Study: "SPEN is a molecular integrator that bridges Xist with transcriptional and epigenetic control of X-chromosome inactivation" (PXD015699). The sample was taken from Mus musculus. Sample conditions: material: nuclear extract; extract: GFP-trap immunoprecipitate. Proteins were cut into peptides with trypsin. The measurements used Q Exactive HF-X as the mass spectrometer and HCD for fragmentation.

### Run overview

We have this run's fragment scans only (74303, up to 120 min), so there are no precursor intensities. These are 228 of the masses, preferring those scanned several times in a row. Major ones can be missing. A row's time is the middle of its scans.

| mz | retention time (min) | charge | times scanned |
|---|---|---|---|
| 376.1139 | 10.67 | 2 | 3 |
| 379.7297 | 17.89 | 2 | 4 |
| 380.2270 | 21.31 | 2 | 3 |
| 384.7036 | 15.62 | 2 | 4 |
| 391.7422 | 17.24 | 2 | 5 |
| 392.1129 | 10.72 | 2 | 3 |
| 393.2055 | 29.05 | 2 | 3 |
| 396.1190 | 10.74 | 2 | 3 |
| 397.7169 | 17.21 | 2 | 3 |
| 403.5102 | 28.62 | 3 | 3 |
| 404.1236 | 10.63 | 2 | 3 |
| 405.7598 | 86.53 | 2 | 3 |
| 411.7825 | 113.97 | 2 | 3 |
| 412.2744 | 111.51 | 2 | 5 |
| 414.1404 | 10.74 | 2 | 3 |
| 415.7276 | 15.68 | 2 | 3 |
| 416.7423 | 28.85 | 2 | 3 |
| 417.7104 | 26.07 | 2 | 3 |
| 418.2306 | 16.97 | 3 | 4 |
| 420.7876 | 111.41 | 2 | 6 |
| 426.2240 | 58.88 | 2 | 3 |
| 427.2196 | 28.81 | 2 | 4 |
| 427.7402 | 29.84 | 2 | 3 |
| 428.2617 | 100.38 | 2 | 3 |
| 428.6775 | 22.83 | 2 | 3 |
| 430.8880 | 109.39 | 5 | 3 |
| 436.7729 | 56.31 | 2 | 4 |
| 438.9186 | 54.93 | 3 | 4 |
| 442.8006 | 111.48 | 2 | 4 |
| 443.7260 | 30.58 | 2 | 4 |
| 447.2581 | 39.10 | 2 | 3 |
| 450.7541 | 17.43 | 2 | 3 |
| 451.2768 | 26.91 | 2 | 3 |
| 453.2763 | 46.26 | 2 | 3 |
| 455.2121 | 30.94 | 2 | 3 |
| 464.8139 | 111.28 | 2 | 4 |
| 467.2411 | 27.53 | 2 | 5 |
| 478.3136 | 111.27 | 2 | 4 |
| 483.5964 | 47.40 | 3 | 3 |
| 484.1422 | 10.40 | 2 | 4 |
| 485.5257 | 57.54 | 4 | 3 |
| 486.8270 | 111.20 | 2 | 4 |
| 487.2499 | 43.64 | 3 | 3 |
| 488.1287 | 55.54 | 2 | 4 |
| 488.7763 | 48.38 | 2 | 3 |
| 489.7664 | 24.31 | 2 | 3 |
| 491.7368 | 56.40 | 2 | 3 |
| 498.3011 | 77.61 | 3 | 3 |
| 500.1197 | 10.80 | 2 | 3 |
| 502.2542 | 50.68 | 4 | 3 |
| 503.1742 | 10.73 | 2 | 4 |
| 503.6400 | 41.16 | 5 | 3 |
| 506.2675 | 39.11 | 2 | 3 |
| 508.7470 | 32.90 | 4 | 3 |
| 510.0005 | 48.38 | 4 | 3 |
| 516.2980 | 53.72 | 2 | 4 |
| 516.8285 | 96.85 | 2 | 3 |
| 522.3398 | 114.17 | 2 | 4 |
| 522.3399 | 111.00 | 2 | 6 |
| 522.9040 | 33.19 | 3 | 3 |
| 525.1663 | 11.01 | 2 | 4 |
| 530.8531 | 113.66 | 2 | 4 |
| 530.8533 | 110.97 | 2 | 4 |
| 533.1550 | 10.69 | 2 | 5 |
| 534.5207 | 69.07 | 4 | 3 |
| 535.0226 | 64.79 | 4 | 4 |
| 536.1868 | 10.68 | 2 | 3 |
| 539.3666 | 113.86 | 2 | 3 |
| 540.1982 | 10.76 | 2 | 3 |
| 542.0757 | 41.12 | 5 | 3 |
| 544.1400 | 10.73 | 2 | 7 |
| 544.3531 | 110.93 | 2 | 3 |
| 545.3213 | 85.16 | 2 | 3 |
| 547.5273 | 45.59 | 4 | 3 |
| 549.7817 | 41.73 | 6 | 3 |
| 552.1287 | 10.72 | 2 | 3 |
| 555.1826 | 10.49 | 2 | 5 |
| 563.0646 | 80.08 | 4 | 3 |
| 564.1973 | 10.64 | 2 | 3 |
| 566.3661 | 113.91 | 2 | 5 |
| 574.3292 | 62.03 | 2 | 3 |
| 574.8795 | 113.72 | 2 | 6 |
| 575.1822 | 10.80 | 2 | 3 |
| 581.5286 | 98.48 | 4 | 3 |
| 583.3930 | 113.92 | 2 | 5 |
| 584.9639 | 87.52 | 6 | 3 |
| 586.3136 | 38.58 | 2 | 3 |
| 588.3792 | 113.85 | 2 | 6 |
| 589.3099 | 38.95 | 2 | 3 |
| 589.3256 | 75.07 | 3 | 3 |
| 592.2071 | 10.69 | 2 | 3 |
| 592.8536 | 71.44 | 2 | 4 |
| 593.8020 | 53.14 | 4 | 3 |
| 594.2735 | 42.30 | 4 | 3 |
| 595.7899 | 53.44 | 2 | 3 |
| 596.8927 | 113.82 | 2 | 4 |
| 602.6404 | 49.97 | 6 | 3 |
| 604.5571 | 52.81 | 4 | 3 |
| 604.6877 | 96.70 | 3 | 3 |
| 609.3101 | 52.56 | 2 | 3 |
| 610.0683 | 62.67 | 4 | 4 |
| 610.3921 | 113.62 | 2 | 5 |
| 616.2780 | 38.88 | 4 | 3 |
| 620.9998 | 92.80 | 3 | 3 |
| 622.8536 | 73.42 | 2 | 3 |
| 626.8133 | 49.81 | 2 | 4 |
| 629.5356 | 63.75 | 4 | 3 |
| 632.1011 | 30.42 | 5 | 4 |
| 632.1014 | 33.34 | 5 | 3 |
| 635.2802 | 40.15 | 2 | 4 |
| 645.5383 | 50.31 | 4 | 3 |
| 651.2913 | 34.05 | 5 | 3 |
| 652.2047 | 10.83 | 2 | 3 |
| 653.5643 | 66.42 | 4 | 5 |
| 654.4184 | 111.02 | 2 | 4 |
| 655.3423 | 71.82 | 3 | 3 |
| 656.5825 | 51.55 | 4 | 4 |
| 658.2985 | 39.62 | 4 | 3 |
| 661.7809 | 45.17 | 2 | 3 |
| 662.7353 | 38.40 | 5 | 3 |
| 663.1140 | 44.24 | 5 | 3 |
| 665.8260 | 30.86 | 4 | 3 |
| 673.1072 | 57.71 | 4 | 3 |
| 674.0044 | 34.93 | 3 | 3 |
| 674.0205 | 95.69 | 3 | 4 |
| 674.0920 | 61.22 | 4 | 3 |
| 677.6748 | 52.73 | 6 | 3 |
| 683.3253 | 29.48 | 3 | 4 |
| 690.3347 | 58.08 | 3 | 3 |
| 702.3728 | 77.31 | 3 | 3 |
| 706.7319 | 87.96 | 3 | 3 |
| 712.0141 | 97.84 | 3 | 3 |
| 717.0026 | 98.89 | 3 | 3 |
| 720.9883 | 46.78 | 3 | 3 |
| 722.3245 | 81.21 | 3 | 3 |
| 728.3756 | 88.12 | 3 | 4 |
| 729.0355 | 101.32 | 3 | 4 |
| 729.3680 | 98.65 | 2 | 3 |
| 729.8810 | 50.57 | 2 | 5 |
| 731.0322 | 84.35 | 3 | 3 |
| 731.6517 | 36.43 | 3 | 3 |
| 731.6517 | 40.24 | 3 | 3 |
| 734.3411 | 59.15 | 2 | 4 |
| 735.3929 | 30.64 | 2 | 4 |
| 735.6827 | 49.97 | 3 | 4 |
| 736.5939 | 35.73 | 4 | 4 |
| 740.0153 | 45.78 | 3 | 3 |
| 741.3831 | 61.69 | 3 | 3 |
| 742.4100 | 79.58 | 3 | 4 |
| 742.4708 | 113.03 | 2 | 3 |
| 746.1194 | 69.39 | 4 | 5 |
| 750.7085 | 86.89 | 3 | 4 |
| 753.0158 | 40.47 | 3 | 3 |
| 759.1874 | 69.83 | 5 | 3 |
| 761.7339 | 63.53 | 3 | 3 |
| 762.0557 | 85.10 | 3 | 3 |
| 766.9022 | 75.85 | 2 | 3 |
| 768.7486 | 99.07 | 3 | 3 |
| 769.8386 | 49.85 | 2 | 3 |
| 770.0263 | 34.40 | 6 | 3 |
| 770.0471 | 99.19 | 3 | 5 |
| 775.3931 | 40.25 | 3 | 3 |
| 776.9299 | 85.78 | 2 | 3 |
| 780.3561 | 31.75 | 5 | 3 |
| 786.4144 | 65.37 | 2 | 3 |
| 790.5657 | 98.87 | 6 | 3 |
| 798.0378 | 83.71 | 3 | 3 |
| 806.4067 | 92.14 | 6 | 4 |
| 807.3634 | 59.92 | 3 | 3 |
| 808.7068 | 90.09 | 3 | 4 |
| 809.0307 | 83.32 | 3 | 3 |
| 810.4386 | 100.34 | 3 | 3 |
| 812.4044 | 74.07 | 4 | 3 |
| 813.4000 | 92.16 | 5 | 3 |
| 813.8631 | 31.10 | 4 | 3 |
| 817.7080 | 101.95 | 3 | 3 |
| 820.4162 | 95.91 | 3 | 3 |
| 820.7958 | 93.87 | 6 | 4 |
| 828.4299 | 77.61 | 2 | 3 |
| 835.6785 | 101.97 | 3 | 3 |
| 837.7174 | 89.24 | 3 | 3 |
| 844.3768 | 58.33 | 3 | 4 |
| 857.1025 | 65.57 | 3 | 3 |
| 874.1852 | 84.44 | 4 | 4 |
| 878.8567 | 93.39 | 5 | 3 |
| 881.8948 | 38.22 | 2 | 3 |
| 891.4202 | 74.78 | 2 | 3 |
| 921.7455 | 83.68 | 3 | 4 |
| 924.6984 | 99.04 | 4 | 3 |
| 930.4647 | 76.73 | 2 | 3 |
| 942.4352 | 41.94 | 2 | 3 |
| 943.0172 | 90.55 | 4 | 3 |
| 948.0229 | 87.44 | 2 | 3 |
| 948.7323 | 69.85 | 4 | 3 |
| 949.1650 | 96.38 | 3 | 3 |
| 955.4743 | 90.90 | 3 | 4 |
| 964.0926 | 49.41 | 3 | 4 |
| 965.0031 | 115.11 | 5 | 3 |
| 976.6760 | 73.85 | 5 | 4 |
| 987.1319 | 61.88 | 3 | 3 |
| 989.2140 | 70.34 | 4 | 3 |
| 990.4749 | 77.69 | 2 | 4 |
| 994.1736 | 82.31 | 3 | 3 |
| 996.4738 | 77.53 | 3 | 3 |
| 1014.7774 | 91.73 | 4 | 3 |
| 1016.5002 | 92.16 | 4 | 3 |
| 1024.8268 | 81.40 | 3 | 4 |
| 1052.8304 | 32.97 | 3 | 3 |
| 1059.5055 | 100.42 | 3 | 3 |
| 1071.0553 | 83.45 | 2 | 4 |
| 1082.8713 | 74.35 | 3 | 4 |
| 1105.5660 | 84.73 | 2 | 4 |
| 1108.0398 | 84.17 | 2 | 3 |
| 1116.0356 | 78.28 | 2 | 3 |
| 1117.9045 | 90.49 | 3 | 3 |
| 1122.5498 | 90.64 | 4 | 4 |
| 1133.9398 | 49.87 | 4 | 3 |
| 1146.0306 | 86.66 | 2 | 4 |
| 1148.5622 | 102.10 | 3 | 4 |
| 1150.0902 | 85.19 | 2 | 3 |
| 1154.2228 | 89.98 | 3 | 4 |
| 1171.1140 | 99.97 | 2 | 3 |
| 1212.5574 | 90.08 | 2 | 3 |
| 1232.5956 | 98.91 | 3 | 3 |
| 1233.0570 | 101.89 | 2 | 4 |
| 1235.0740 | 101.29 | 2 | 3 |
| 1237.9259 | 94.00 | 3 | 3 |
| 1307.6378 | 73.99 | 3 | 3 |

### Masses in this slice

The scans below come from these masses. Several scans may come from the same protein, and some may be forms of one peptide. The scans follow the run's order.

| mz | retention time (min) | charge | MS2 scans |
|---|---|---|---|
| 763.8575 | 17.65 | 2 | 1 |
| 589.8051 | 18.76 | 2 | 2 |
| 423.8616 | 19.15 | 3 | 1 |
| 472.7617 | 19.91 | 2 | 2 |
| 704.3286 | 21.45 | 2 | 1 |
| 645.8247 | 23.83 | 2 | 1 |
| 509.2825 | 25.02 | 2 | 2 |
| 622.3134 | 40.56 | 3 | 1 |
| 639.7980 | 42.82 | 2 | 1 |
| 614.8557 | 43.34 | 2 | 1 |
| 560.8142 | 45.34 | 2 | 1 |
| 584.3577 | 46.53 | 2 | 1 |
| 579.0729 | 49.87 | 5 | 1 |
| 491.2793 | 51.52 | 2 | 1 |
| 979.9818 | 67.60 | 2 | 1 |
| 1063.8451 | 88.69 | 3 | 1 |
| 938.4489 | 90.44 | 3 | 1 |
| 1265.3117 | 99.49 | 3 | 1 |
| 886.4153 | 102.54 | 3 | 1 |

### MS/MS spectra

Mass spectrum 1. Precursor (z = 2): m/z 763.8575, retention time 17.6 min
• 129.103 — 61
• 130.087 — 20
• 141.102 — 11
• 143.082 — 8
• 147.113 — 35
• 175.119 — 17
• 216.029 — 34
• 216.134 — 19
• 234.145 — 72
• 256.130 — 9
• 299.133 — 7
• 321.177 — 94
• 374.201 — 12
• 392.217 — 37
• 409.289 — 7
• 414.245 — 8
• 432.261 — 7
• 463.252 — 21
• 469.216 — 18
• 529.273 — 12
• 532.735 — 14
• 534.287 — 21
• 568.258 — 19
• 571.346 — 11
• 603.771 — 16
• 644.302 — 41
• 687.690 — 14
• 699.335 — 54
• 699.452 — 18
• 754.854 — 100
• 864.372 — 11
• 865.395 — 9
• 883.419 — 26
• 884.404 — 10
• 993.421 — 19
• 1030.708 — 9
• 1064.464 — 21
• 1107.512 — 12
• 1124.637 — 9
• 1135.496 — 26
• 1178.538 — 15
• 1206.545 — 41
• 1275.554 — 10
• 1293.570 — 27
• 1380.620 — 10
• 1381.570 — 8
Ranking:
* EKRDDGYEAAASSK (prob. 0.99)
Peaks accounted for: 129.103 -> y1-H2O | 130.087 -> y1-NH3 | 143.082 -> int(AA) | 147.113 -> y1 | 216.134 -> y2-H2O | 234.145 -> y2 | 321.177 -> y3 | 374.201 -> y4-H2O | 392.217 -> y4 | 414.245 -> b3 | 463.252 -> y5 | 529.273 -> b4 | 532.735 -> b9^2+ | 534.287 -> y6 | 568.258 -> b10^2+ | 603.771 -> b11^2+ | 644.302 -> b5 | 699.335 -> y13^2+ | 754.854 -> parent-H2O^2+ | 864.372 -> b7 | 865.395 -> y9-H2O | 883.419 -> y9 | 993.421 -> b8 | 1064.464 -> b9 | 1107.512 -> a10 | 1135.496 -> b10 | 1178.538 -> a11 | 1206.545 -> b11 | 1275.554 -> b12-H2O | 1293.570 -> b12 | 1380.620 -> b13

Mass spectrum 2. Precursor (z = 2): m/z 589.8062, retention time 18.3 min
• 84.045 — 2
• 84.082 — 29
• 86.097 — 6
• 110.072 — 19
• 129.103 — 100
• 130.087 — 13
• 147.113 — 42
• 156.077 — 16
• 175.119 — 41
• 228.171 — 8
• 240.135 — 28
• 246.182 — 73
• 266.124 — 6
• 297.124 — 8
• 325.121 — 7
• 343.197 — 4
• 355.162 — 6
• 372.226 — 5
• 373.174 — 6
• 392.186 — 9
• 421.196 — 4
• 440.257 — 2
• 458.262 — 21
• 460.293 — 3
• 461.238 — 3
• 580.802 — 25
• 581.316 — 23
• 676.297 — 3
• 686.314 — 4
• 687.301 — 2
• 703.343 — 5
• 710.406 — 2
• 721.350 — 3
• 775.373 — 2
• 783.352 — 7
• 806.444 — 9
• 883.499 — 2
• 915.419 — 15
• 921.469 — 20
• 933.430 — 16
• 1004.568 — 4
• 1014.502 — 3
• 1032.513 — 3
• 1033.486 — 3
Ranking:
* EKDGYKPDVK (prob. 0.99)
Peaks accounted for: 84.045 -> imm E-H2O | 84.082 -> imm K-NH3 | 129.103 -> y1-H2O | 130.087 -> y1-NH3 | 147.113 -> y1 | 228.171 -> y2-H2O | 240.135 -> b2-H2O | 246.182 -> y2 | 343.197 -> y3-H2O | 355.162 -> b3-H2O | 373.174 -> b3 | 458.262 -> y4 | 461.238 -> y8^2+ | 580.802 -> parent-H2O^2+ | 703.343 -> b6-H2O | 721.350 -> b6 | 806.444 -> y7 | 915.419 -> b8-H2O | 921.469 -> y8 | 933.430 -> b8

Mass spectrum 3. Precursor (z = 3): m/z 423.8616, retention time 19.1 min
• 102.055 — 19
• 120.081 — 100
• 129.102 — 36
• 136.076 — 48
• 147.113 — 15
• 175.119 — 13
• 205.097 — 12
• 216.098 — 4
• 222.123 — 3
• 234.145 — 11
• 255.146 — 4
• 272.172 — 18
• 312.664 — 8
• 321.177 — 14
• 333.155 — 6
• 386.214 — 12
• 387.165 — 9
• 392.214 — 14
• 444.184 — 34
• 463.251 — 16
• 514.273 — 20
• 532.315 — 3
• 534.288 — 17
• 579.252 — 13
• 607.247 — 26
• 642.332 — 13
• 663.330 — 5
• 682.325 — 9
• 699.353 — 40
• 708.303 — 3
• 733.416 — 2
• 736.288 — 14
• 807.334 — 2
Relative to scan 1, this peptide measures about 257.14 Da lighter. Recurring here: that scan's y1, y2, y3, y4, y5 and y6. Shifted by that mass: that scan's b5 to 387.165 (b3 here), b7 to 607.247 (b5 here), b8 to 736.288 (b6 here), b9 to 807.334 (b7 here).
Ranking:
* RDDGYEAAASSK (prob. 0.99)
Peaks accounted for: 102.055 -> imm E | 129.102 -> y1-H2O | 136.076 -> imm Y | 147.113 -> y1 | 234.145 -> y2 | 321.177 -> y3 | 387.165 -> b3 | 392.214 -> y4 | 444.184 -> b4 | 463.251 -> y5 | 534.288 -> y6 | 579.252 -> a5 | 607.247 -> b5 | 663.330 -> y7 | 736.288 -> b6 | 807.334 -> b7
Likely co-fragmented peptide: FGQQNPR/2 at m/z 423.71, with 175.119 -> y1 | 205.097 -> b2 | 272.172 -> y2 | 333.155 -> b3 | 386.214 -> y3 | 514.273 -> y4 | 642.332 -> y5 | 699.353 -> y6

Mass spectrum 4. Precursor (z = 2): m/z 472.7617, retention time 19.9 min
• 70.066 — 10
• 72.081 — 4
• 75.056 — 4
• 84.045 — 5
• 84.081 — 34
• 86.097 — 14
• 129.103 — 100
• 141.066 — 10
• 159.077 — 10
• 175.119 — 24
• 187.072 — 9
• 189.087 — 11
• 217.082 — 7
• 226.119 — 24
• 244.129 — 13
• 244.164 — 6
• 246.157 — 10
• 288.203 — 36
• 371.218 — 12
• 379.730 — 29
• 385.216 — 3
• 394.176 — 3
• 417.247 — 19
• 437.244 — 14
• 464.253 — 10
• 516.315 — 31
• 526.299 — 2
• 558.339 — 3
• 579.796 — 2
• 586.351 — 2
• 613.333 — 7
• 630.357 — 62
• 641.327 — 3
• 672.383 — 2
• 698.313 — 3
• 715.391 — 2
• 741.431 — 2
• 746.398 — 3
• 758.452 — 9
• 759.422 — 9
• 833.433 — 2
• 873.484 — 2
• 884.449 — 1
Ranking:
* ADKNVELR (prob. 0.99)
Peaks accounted for: 72.081 -> imm V | 84.045 -> imm E-H2O | 84.081 -> imm K-NH3 | 86.097 -> imm L/I | 159.077 -> a2 | 175.119 -> y1 | 187.072 -> b2 | 244.129 -> int(DK) | 288.203 -> y2 | 371.218 -> y6-NH3^2+ | 379.730 -> y6^2+ | 417.247 -> y3 | 437.244 -> y7^2+ | 464.253 -> parent-NH3^2+ | 516.315 -> y4 | 613.333 -> y5-NH3 | 630.357 -> y5 | 741.431 -> y6-NH3 | 758.452 -> y6 | 873.484 -> y7

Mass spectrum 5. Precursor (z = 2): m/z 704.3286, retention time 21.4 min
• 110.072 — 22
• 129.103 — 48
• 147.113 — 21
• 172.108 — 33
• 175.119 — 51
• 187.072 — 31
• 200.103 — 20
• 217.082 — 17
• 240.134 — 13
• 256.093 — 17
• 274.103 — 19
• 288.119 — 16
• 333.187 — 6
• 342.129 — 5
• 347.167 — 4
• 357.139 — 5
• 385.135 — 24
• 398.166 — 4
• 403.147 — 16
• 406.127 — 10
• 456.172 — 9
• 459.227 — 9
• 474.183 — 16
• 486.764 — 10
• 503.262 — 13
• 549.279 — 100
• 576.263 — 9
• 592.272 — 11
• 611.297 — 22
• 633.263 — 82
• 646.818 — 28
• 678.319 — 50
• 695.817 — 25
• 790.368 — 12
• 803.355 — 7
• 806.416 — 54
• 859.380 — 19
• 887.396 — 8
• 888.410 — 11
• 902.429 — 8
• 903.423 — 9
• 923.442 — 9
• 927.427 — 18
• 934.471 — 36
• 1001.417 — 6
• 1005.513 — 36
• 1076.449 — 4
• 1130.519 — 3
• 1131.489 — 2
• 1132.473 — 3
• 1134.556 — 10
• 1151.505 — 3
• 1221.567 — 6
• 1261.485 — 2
Ranking:
* DASEAQKEPNYR (prob. 0.99)
Peaks accounted for: 172.108 -> int(AQ-CO) | 175.119 -> y1 | 187.072 -> b2 | 200.103 -> int(AQ) | 217.082 -> int(SE) | 256.093 -> b3-H2O | 274.103 -> b3 | 288.119 -> int(ASE) | 385.135 -> b4-H2O | 403.147 -> b4 | 456.172 -> b5-H2O | 459.227 -> y7-NH3^2+ | 474.183 -> b5 | 503.262 -> y8^2+ | 549.279 -> y4 | 611.297 -> y10^2+ | 646.818 -> y11^2+ | 678.319 -> y5 | 695.817 -> parent-NH3^2+ | 806.416 -> y6 | 859.380 -> b8 | 934.471 -> y7 | 1005.513 -> y8 | 1134.556 -> y9

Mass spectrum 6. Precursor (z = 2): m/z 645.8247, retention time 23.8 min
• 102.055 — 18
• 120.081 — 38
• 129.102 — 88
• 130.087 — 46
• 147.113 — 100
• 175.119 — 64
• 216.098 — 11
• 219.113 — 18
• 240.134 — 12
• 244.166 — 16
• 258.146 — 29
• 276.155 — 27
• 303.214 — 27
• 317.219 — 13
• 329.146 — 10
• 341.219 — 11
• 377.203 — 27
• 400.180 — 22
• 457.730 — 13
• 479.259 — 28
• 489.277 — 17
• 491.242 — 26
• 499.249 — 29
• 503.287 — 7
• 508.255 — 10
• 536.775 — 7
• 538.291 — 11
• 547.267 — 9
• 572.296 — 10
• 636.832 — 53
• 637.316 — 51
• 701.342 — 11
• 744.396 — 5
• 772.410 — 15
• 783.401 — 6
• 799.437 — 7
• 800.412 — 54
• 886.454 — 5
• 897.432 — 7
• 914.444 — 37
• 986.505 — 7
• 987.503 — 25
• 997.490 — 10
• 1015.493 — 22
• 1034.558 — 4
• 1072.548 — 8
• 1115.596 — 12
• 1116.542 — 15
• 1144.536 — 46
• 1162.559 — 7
Ranking:
* FADRGPGVNTEK (prob. 0.99)
Peaks accounted for: 102.055 -> imm E | 120.081 -> imm F | 129.102 -> y1-H2O | 130.087 -> y1-NH3 | 147.113 -> y1 | 216.098 -> int(NT) | 219.113 -> b2 | 258.146 -> y2-H2O | 276.155 -> y2 | 377.203 -> y3 | 457.730 -> b9^2+ | 479.259 -> y9^2+ | 491.242 -> y4 | 499.249 -> b10-H2O^2+ | 508.255 -> b10^2+ | 536.775 -> y10^2+ | 547.267 -> b5 | 572.296 -> y11^2+ | 636.832 -> parent-H2O^2+ | 637.316 -> parent-NH3^2+ | 701.342 -> b7 | 744.396 -> y7 | 772.410 -> a8 | 783.401 -> y8-H2O | 800.412 -> b8 | 886.454 -> a9 | 897.432 -> b9-NH3 | 914.444 -> b9 | 987.503 -> a10 | 997.490 -> b10-H2O | 1015.493 -> b10 | 1072.548 -> y10 | 1116.542 -> a11 | 1144.536 -> b11

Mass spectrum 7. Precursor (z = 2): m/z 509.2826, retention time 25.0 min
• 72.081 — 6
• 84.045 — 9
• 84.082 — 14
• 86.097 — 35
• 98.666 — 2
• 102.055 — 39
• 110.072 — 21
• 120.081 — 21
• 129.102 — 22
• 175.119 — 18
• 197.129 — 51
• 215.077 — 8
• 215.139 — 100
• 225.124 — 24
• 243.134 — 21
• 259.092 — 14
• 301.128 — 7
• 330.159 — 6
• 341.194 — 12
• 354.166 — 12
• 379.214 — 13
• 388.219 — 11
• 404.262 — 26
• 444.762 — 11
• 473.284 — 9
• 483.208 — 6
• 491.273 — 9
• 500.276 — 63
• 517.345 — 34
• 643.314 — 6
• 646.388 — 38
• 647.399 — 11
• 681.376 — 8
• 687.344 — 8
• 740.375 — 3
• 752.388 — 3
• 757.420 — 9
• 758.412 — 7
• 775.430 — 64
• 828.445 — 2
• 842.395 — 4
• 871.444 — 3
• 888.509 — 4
Ranking:
* ELEEIRTK (prob. 0.98)
Peaks accounted for: 84.045 -> imm E-H2O | 84.082 -> imm K-NH3 | 86.097 -> imm L/I | 102.055 -> a1 | 129.102 -> y1-H2O | 215.139 -> a2 | 225.124 -> b2-H2O | 243.134 -> b2 | 259.092 -> int(EE) | 354.166 -> b3-H2O | 379.214 -> y6-H2O^2+ | 388.219 -> y6^2+ | 404.262 -> y3 | 444.762 -> y7^2+ | 483.208 -> b4-H2O | 500.276 -> parent-H2O^2+ | 517.345 -> y4 | 646.388 -> y5 | 752.388 -> b6-H2O | 757.420 -> y6-H2O | 775.430 -> y6 | 871.444 -> b7 | 888.509 -> y7

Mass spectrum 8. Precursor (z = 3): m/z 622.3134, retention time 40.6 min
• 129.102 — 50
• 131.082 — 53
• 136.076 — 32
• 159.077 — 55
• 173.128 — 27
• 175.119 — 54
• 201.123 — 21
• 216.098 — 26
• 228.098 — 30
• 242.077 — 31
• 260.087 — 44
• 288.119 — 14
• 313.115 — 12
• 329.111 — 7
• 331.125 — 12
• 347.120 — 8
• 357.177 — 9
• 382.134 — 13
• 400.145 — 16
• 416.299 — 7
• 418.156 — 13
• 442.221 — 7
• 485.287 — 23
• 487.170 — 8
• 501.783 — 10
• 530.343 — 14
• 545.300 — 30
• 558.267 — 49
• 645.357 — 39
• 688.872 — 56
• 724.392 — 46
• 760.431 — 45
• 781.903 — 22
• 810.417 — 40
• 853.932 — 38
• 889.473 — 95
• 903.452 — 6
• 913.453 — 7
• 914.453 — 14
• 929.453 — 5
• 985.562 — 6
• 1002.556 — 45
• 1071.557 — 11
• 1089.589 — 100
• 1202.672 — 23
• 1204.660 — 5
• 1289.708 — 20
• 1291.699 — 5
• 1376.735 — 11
Ranking:
* ASSGDASSLSIEETNKLR (prob. 0.99)
Peaks accounted for: 131.082 -> a2 | 159.077 -> b2 | 173.128 -> int(SL-CO) | 175.119 -> y1 | 201.123 -> int(SL) | 216.098 -> int(TN) | 228.098 -> b3-H2O | 242.077 -> int(SGD-H2O) | 260.087 -> int(SGD) | 331.125 -> int(SGDA) | 347.120 -> int(SSGD) | 400.145 -> b5-H2O | 416.299 -> y3 | 418.156 -> b5 | 501.783 -> y8^2+ | 530.343 -> y4 | 545.300 -> y9^2+ | 645.357 -> y11^2+ | 688.872 -> y12^2+ | 724.392 -> y13^2+ | 760.431 -> y6 | 781.903 -> y14^2+ | 810.417 -> y15^2+ | 853.932 -> y16^2+ | 889.473 -> y7 | 1002.556 -> y8 | 1089.589 -> y9 | 1202.672 -> y10 | 1289.708 -> y11 | 1376.735 -> y12

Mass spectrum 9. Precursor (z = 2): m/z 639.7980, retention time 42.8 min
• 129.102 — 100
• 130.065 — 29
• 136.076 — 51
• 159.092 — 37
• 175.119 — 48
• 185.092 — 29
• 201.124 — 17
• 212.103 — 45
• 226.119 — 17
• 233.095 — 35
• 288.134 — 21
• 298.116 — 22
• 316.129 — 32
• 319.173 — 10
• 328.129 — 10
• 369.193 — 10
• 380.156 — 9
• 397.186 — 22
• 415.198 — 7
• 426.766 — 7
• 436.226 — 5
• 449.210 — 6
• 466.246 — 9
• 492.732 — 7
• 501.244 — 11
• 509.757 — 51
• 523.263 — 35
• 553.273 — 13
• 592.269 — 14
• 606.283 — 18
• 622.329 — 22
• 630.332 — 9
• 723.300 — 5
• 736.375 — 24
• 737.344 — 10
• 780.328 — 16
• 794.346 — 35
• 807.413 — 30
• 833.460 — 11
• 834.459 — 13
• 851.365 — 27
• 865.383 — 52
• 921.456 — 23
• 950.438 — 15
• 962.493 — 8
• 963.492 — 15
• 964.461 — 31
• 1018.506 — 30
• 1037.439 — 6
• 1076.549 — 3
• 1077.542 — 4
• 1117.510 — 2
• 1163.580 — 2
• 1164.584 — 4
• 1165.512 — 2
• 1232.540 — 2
Ranking:
* EMPNANVSNFR (prob. 0.99)
Peaks accounted for: 175.119 -> y1 | 233.095 -> a2 | 397.186 -> int(PNAN) | 436.226 -> y3 | 501.244 -> y9-NH3^2+ | 509.757 -> y9^2+ | 523.263 -> y4 | 622.329 -> y5 | 736.375 -> y6 | 807.413 -> y7 | 921.456 -> y8 | 1018.506 -> y9

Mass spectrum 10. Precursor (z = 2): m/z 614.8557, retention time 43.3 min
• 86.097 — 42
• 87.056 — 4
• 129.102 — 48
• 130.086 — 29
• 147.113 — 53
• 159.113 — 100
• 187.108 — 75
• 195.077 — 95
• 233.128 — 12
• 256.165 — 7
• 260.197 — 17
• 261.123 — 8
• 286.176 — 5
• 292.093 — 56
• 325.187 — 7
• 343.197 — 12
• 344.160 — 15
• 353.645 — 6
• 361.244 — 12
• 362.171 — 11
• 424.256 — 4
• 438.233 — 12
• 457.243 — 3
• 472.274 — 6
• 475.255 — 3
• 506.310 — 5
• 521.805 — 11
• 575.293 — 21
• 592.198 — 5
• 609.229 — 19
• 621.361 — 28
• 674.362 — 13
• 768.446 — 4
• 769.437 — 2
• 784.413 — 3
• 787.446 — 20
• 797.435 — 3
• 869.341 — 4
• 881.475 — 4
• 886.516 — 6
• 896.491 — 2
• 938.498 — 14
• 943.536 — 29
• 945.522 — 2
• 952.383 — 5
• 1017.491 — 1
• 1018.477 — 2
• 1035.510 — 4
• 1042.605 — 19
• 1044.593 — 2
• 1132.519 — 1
Ranking:
* SVVGVLVHYQK (prob. 0.99)
Peaks accounted for: 86.097 -> imm L/I | 129.102 -> y1-H2O | 130.086 -> y1-NH3 | 147.113 -> y1 | 159.113 -> a2 | 187.108 -> b2 | 256.165 -> int(VVG) | 286.176 -> b3 | 325.187 -> b4-H2O | 343.197 -> b4 | 424.256 -> b5-H2O | 438.233 -> y3 | 472.274 -> y8^2+ | 521.805 -> y9^2+ | 575.293 -> y4 | 674.362 -> y5 | 787.446 -> y6 | 886.516 -> y7 | 943.536 -> y8 | 1042.605 -> y9

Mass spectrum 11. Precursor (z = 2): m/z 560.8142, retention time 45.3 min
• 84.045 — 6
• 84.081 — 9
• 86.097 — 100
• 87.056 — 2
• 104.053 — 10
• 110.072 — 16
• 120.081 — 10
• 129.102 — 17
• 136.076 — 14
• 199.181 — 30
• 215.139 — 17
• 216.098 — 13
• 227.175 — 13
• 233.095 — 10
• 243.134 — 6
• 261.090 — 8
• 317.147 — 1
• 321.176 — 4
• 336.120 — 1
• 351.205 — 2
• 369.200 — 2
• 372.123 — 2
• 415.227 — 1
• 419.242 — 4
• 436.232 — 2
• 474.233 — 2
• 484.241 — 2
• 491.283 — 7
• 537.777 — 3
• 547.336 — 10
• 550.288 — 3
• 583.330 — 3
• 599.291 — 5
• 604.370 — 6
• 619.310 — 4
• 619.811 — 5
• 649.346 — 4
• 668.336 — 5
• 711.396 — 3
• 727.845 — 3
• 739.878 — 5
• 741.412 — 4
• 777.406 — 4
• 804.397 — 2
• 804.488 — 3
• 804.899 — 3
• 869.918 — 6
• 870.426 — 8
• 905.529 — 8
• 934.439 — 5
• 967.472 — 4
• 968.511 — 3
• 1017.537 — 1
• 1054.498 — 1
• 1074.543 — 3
Ranking:
* SQTSILGLSSK (prob. 0.99)
Peaks accounted for: 84.045 -> imm Q-NH3 | 84.081 -> imm K-NH3 | 86.097 -> imm L/I | 129.102 -> y1-H2O | 216.098 -> b2 | 317.147 -> b3 | 321.176 -> y3 | 491.283 -> y5 | 604.370 -> y6 | 804.488 -> y8 | 905.529 -> y9
Likely co-fragmented peptide: HIANYISGIQTIGHR/3 at m/z 560.64, with 369.200 -> y3 | 436.232 -> b4 | 583.330 -> y5 | 599.291 -> b5

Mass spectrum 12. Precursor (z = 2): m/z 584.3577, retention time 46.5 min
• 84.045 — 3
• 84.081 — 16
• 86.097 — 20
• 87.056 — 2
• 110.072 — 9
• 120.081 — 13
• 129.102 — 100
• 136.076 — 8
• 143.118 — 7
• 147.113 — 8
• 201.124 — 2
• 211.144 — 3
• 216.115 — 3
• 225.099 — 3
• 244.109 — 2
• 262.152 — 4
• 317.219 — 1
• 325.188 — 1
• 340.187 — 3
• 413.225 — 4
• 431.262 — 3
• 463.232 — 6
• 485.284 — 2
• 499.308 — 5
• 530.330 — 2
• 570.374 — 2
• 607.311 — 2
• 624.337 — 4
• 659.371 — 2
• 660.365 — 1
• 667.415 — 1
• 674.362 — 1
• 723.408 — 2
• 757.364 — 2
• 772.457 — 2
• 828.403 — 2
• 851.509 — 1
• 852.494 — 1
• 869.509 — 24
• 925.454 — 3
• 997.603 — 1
Ranking:
* GLKPLEVNAVK (prob. 0.99)
Peaks accounted for: 84.045 -> imm E-H2O | 84.081 -> imm K-NH3 | 86.097 -> imm L/I | 87.056 -> imm N | 129.102 -> y1-H2O | 143.118 -> a2 | 147.113 -> y1 | 317.219 -> y3 | 340.187 -> int(PLE) | 431.262 -> y4 | 499.308 -> y9^2+ | 530.330 -> y5 | 624.337 -> int(PLEVNA) | 659.371 -> y6 | 772.457 -> y7 | 869.509 -> y8 | 997.603 -> y9

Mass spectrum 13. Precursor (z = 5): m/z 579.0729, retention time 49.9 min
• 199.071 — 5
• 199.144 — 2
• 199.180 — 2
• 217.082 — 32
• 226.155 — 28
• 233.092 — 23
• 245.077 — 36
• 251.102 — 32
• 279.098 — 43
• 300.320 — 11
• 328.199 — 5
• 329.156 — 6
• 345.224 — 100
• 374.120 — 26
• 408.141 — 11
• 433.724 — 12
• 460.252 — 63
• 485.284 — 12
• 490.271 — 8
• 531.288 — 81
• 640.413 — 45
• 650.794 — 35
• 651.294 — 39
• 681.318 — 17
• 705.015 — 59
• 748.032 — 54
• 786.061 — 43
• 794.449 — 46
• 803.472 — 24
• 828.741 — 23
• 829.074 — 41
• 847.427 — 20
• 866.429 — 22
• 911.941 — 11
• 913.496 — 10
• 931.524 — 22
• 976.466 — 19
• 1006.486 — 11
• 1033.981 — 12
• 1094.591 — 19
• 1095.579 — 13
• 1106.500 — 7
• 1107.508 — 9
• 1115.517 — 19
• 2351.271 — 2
Ranking:
* YDEELEGERPHSFRLEQGGMADGLR (prob. 0.90)
Peaks accounted for: 217.082 -> int(DE-CO) | 245.077 -> int(DE) | 251.102 -> a2 | 279.098 -> b2 | 328.199 -> y3-NH3 | 345.224 -> y3 | 374.120 -> int(DEE) | 408.141 -> b3 | 460.252 -> y4 | 531.288 -> y5 | 705.015 -> y19^3+ | 748.032 -> y20^3+ | 828.741 -> y22^3+ | 829.074 -> y22^3+ 13C | 1106.500 -> b19-H2O^2+ | 1115.517 -> b19^2+
Likely co-fragmented peptide: RISGLIYEETRGVLK/3 at m/z 578.67, with 640.413 -> b6 | 803.472 -> b7 | 931.524 -> y8 | 1094.591 -> y9

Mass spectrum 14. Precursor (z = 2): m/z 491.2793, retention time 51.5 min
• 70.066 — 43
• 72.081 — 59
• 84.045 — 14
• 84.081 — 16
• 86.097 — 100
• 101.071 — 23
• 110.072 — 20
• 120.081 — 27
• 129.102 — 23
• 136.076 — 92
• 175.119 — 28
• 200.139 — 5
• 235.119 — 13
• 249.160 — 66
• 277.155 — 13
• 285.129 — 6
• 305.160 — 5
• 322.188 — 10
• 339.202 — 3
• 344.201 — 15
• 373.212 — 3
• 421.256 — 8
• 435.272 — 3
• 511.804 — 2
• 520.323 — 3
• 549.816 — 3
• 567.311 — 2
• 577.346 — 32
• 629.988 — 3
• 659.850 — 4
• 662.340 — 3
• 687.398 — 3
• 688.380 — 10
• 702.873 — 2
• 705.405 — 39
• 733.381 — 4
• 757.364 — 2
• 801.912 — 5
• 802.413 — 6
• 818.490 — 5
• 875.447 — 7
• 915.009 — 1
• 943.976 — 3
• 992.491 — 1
Ranking:
* YLQGVVFR (prob. 0.99)
Peaks accounted for: 72.081 -> imm V | 84.045 -> imm Q-NH3 | 86.097 -> imm L/I | 101.071 -> imm Q | 120.081 -> imm F | 136.076 -> imm Y | 175.119 -> y1 | 249.160 -> a2 | 277.155 -> b2 | 305.160 -> y2-NH3 | 322.188 -> y2 | 421.256 -> y3 | 520.323 -> y4 | 577.346 -> y5 | 688.380 -> y6-NH3 | 705.405 -> y6 | 818.490 -> y7

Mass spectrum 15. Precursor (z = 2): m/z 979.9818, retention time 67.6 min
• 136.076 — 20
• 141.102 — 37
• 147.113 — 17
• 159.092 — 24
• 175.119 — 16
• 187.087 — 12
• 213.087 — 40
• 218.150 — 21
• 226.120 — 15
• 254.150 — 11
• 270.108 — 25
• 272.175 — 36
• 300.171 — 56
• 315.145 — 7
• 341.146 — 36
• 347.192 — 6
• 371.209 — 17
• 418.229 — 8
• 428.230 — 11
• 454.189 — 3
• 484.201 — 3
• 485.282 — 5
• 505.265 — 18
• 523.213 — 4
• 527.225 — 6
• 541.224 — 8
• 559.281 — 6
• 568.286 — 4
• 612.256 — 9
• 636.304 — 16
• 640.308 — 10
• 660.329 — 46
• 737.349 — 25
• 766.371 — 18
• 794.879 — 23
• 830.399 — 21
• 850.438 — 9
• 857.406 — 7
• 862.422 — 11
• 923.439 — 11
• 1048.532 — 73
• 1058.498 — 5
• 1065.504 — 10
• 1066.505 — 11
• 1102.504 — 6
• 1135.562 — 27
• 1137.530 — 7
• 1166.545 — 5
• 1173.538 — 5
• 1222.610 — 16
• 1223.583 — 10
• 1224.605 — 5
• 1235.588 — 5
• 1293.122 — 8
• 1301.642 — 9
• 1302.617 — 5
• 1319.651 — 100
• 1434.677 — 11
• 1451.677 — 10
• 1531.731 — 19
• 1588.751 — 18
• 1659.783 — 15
Ranking:
* LWAGPDPSSPTLTMSAEAK (prob. 0.99)
Peaks accounted for: 147.113 -> y1 | 159.092 -> imm W | 213.087 -> int(PD) | 218.150 -> y2 | 226.120 -> int(AGP) | 270.108 -> int(GPD) | 272.175 -> a2 | 300.171 -> b2 | 315.145 -> int(WAG) | 341.146 -> int(AGPD) | 347.192 -> y3 | 371.209 -> b3 | 418.229 -> y4 | 428.230 -> b4 | 484.201 -> int(PDPSS) | 505.265 -> y5 | 559.281 -> y11-H2O^2+ | 568.286 -> y11^2+ | 636.304 -> y6 | 640.308 -> b6 | 660.329 -> y13^2+ | 766.371 -> y15^2+ | 794.879 -> y16^2+ | 830.399 -> y17^2+ | 850.438 -> y8 | 923.439 -> y18^2+ | 1048.532 -> y10 | 1135.562 -> y11 | 1222.610 -> b12 | 1301.642 -> y13-H2O | 1302.617 -> y13-NH3 | 1319.651 -> y13 | 1434.677 -> y14 | 1531.731 -> y15 | 1588.751 -> y16 | 1659.783 -> y17

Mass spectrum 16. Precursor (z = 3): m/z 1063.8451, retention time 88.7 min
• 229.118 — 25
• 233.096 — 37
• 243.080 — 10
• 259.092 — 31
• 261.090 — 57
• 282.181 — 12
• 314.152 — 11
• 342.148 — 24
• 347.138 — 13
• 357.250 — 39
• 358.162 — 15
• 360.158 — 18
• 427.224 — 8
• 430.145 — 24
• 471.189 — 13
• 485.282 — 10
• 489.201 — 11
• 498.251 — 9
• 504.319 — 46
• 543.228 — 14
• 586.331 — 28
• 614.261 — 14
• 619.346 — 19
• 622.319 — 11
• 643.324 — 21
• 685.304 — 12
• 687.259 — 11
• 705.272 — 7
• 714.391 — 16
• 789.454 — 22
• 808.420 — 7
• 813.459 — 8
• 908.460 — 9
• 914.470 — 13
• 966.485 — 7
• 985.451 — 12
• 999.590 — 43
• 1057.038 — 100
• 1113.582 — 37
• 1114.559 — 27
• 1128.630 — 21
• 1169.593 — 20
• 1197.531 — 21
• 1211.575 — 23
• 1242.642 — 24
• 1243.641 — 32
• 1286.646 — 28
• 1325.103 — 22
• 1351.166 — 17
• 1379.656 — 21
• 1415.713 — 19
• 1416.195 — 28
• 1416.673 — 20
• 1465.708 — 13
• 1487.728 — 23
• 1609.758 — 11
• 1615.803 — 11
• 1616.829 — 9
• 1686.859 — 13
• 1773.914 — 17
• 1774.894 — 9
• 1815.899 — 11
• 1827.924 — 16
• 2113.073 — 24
Ranking:
* EMVEESMQLPSIEAKEDDEPIGIDFPLK (prob. 0.99)
Peaks accounted for: 229.118 -> int(VE) | 233.096 -> a2 | 243.080 -> b2-H2O | 259.092 -> int(EE) | 261.090 -> b2 | 342.148 -> b3-H2O | 347.138 -> int(SMQ) | 357.250 -> y3 | 358.162 -> int(VEE) | 360.158 -> b3 | 471.189 -> b4-H2O | 489.201 -> b4 | 504.319 -> y4 | 619.346 -> y5 | 687.259 -> b6-H2O | 705.272 -> b6 | 789.454 -> y7 | 808.420 -> y14^2+ | 908.460 -> y16^2+ | 999.590 -> y9 | 1057.038 -> y19^2+ | 1113.582 -> y20^2+ | 1128.630 -> y10 | 1286.646 -> y23^2+ | 1351.166 -> y24^2+ | 1487.728 -> y13 | 1686.859 -> y15 | 1815.899 -> y16 | 2113.073 -> y19

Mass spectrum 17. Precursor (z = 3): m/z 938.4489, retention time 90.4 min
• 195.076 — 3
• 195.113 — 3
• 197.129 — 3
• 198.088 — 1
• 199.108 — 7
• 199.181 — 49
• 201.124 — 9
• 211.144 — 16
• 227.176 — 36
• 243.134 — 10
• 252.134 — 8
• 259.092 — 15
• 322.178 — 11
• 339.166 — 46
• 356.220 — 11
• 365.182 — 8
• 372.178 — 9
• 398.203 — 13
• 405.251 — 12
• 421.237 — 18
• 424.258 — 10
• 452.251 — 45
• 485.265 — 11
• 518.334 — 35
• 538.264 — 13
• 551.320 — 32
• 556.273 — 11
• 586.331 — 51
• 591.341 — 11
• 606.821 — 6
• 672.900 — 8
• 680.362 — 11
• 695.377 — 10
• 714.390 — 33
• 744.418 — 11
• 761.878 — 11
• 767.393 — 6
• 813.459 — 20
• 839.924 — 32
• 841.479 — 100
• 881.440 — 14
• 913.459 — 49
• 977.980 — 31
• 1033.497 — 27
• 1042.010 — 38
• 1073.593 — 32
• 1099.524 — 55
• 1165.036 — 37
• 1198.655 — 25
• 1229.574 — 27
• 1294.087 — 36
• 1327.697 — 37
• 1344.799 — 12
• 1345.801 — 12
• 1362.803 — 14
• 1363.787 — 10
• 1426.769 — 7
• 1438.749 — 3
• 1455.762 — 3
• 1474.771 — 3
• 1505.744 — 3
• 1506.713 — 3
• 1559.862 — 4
Ranking:
* LLEEMDQEFGVSTLVEEEFEQRR (prob. 0.90)
Peaks accounted for: 199.181 -> a2 | 227.176 -> b2 | 356.220 -> b3 | 372.178 -> int(LEE) | 485.265 -> b4 | 761.878 -> y12^2+ | 839.924 -> y14^2+ | 913.459 -> y15^2+ | 977.980 -> y16^2+ | 1033.497 -> y17-NH3^2+ | 1042.010 -> y17^2+ | 1099.524 -> y18^2+ | 1165.036 -> y19^2+ | 1229.574 -> y20^2+ | 1294.087 -> y21^2+

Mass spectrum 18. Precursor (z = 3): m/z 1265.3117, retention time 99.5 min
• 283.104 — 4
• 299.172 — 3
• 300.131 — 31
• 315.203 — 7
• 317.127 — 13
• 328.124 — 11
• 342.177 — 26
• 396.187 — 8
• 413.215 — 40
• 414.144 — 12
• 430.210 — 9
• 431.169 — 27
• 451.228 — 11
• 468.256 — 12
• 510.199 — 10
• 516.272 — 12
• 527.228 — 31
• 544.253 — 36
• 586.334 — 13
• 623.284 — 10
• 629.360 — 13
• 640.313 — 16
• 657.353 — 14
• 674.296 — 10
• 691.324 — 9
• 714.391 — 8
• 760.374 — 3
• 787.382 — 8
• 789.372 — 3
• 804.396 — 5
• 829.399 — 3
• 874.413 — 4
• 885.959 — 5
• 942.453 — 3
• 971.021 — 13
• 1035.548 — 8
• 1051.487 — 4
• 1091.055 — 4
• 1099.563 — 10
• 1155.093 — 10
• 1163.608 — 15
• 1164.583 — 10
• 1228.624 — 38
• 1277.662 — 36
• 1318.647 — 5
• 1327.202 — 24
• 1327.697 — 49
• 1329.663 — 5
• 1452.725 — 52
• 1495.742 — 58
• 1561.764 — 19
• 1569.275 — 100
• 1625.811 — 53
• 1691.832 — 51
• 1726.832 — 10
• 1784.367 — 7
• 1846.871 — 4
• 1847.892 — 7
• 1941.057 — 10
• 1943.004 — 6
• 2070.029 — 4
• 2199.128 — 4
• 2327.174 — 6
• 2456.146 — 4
Ranking:
* INNAMIFSSYVVEQQEGLNAESQTLREILNSAPK (prob. 0.90)
Peaks accounted for: 299.172 -> int(LNA) | 300.131 -> int(NNA) | 315.203 -> y3 | 317.127 -> int(NAM) | 342.177 -> b3 | 396.187 -> b4-NH3 | 413.215 -> b4 | 430.210 -> int(NAMI) | 431.169 -> int(NNAM) | 516.272 -> y5 | 527.228 -> b5-NH3 | 544.253 -> b5 | 629.360 -> y6 | 640.313 -> b6-NH3 | 787.382 -> b7-NH3 | 804.396 -> b7 | 874.413 -> b8-NH3 | 885.959 -> y16^2+ | 971.021 -> y18^2+ | 1035.548 -> y19^2+ | 1091.055 -> y20-NH3^2+ | 1099.563 -> y20^2+ | 1155.093 -> y21-NH3^2+ | 1163.608 -> y21^2+ | 1277.662 -> y23^2+ | 1327.202 -> y24^2+ | 1327.697 -> y24^2+ 13C | 1495.742 -> y27^2+ | 1569.275 -> y28^2+ | 1625.811 -> y29^2+ | 1941.057 -> y18

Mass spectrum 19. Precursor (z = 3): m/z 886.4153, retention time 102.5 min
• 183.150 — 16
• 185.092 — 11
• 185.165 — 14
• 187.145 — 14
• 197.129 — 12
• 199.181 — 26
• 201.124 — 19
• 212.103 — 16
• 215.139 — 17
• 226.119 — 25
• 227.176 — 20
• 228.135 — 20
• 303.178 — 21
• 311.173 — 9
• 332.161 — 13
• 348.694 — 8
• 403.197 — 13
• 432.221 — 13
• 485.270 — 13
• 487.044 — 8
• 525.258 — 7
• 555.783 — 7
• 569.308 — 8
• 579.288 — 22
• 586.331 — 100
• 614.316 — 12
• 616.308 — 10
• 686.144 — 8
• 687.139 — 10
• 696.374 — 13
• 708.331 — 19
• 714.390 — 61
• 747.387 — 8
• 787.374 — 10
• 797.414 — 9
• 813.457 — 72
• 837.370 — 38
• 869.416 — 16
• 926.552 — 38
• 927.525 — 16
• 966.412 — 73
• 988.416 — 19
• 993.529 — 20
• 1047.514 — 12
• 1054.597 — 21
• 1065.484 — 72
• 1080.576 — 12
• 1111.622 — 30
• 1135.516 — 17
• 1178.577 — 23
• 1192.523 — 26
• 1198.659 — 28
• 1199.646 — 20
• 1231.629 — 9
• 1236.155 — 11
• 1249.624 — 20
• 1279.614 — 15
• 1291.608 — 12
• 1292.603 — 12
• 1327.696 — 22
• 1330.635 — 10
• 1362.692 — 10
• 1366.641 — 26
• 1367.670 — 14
Ranking:
* LLEEMDQEFGVSTLVEEEFEQR (prob. 0.99)
Peaks accounted for: 199.181 -> a2 | 227.176 -> b2 | 303.178 -> y2 | 432.221 -> y3 | 579.288 -> y4 | 616.308 -> b5 | 708.331 -> y5 | 837.370 -> y6 | 966.412 -> y7 | 988.416 -> b8 | 1065.484 -> y8 | 1135.516 -> b9 | 1178.577 -> y9 | 1192.523 -> b10 | 1279.614 -> y10 | 1291.608 -> b11 | 1292.603 -> b11 13C | 1366.641 -> y11

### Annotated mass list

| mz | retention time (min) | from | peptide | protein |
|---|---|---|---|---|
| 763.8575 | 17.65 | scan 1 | EKRDDGYEAAASSK | Sart1 |
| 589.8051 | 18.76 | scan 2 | EKDGYKPDVK | Sart1 |
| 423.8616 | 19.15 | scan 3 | RDDGYEAAASSK | Sart1 |
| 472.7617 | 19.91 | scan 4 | ADKNVELR | Sart1 |
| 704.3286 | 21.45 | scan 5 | DASEAQKEPNYR | Znf462 |
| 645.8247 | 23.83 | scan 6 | FADRGPGVNTEK | Znf462 |
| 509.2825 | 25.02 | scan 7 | ELEEIRTK | Sart1 (or a close relative) |
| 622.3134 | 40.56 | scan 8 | ASSGDASSLSIEETNKLR | Sart1 |
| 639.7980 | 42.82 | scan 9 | EMPNANVSNFR | Znf462 |
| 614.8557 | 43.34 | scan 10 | SVVGVLVHYQK | Znf462 |
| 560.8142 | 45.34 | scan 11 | SQTSILGLSSK | Znf462 |
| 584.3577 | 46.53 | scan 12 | GLKPLEVNAVK | Sart1 |
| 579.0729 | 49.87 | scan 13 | YDEELEGERPHSFRLEQGGMADGLR | Sart1 |
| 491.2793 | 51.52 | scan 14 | YLQGVVFR | Znf462 |
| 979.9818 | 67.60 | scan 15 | LWAGPDPSSPTLTMSAEAK | Znf462 |
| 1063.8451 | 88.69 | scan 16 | EMVEESMQLPSIEAKEDDEPIGIDFPLK | Znf462 |
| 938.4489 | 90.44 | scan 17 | LLEEMDQEFGVSTLVEEEFEQRR | Sart1 |
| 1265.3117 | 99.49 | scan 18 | INNAMIFSSYVVEQQEGLNAESQTLREILNSAPK | Znf462 |
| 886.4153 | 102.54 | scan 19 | LLEEMDQEFGVSTLVEEEFEQR | Sart1 |

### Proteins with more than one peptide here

- Scans 1, 2, 3, 4, 7, 8, 12, 13, 17 and 19: 10 peptides of U4/U6.U5 tri-snRNP-associated protein 1 (Sart1, Q9Z315). These scans cover residues 96-127, 131-141, 223-245, 300-307, 337-361, 364-371 and 706-715 of its 806 residues. 1 of the peptides could also come from a close relative.
- Scans 5, 6, 9, 10, 11, 14, 15, 16 and 18: 9 peptides of Zinc finger protein 462 (Znf462, B1AWL2). These scans cover residues 310-320, 651-661, 757-768, 945-978, 1118-1128, 1338-1356, 2283-2290, 2390-2401 and 2444-2471 of its 2495 residues.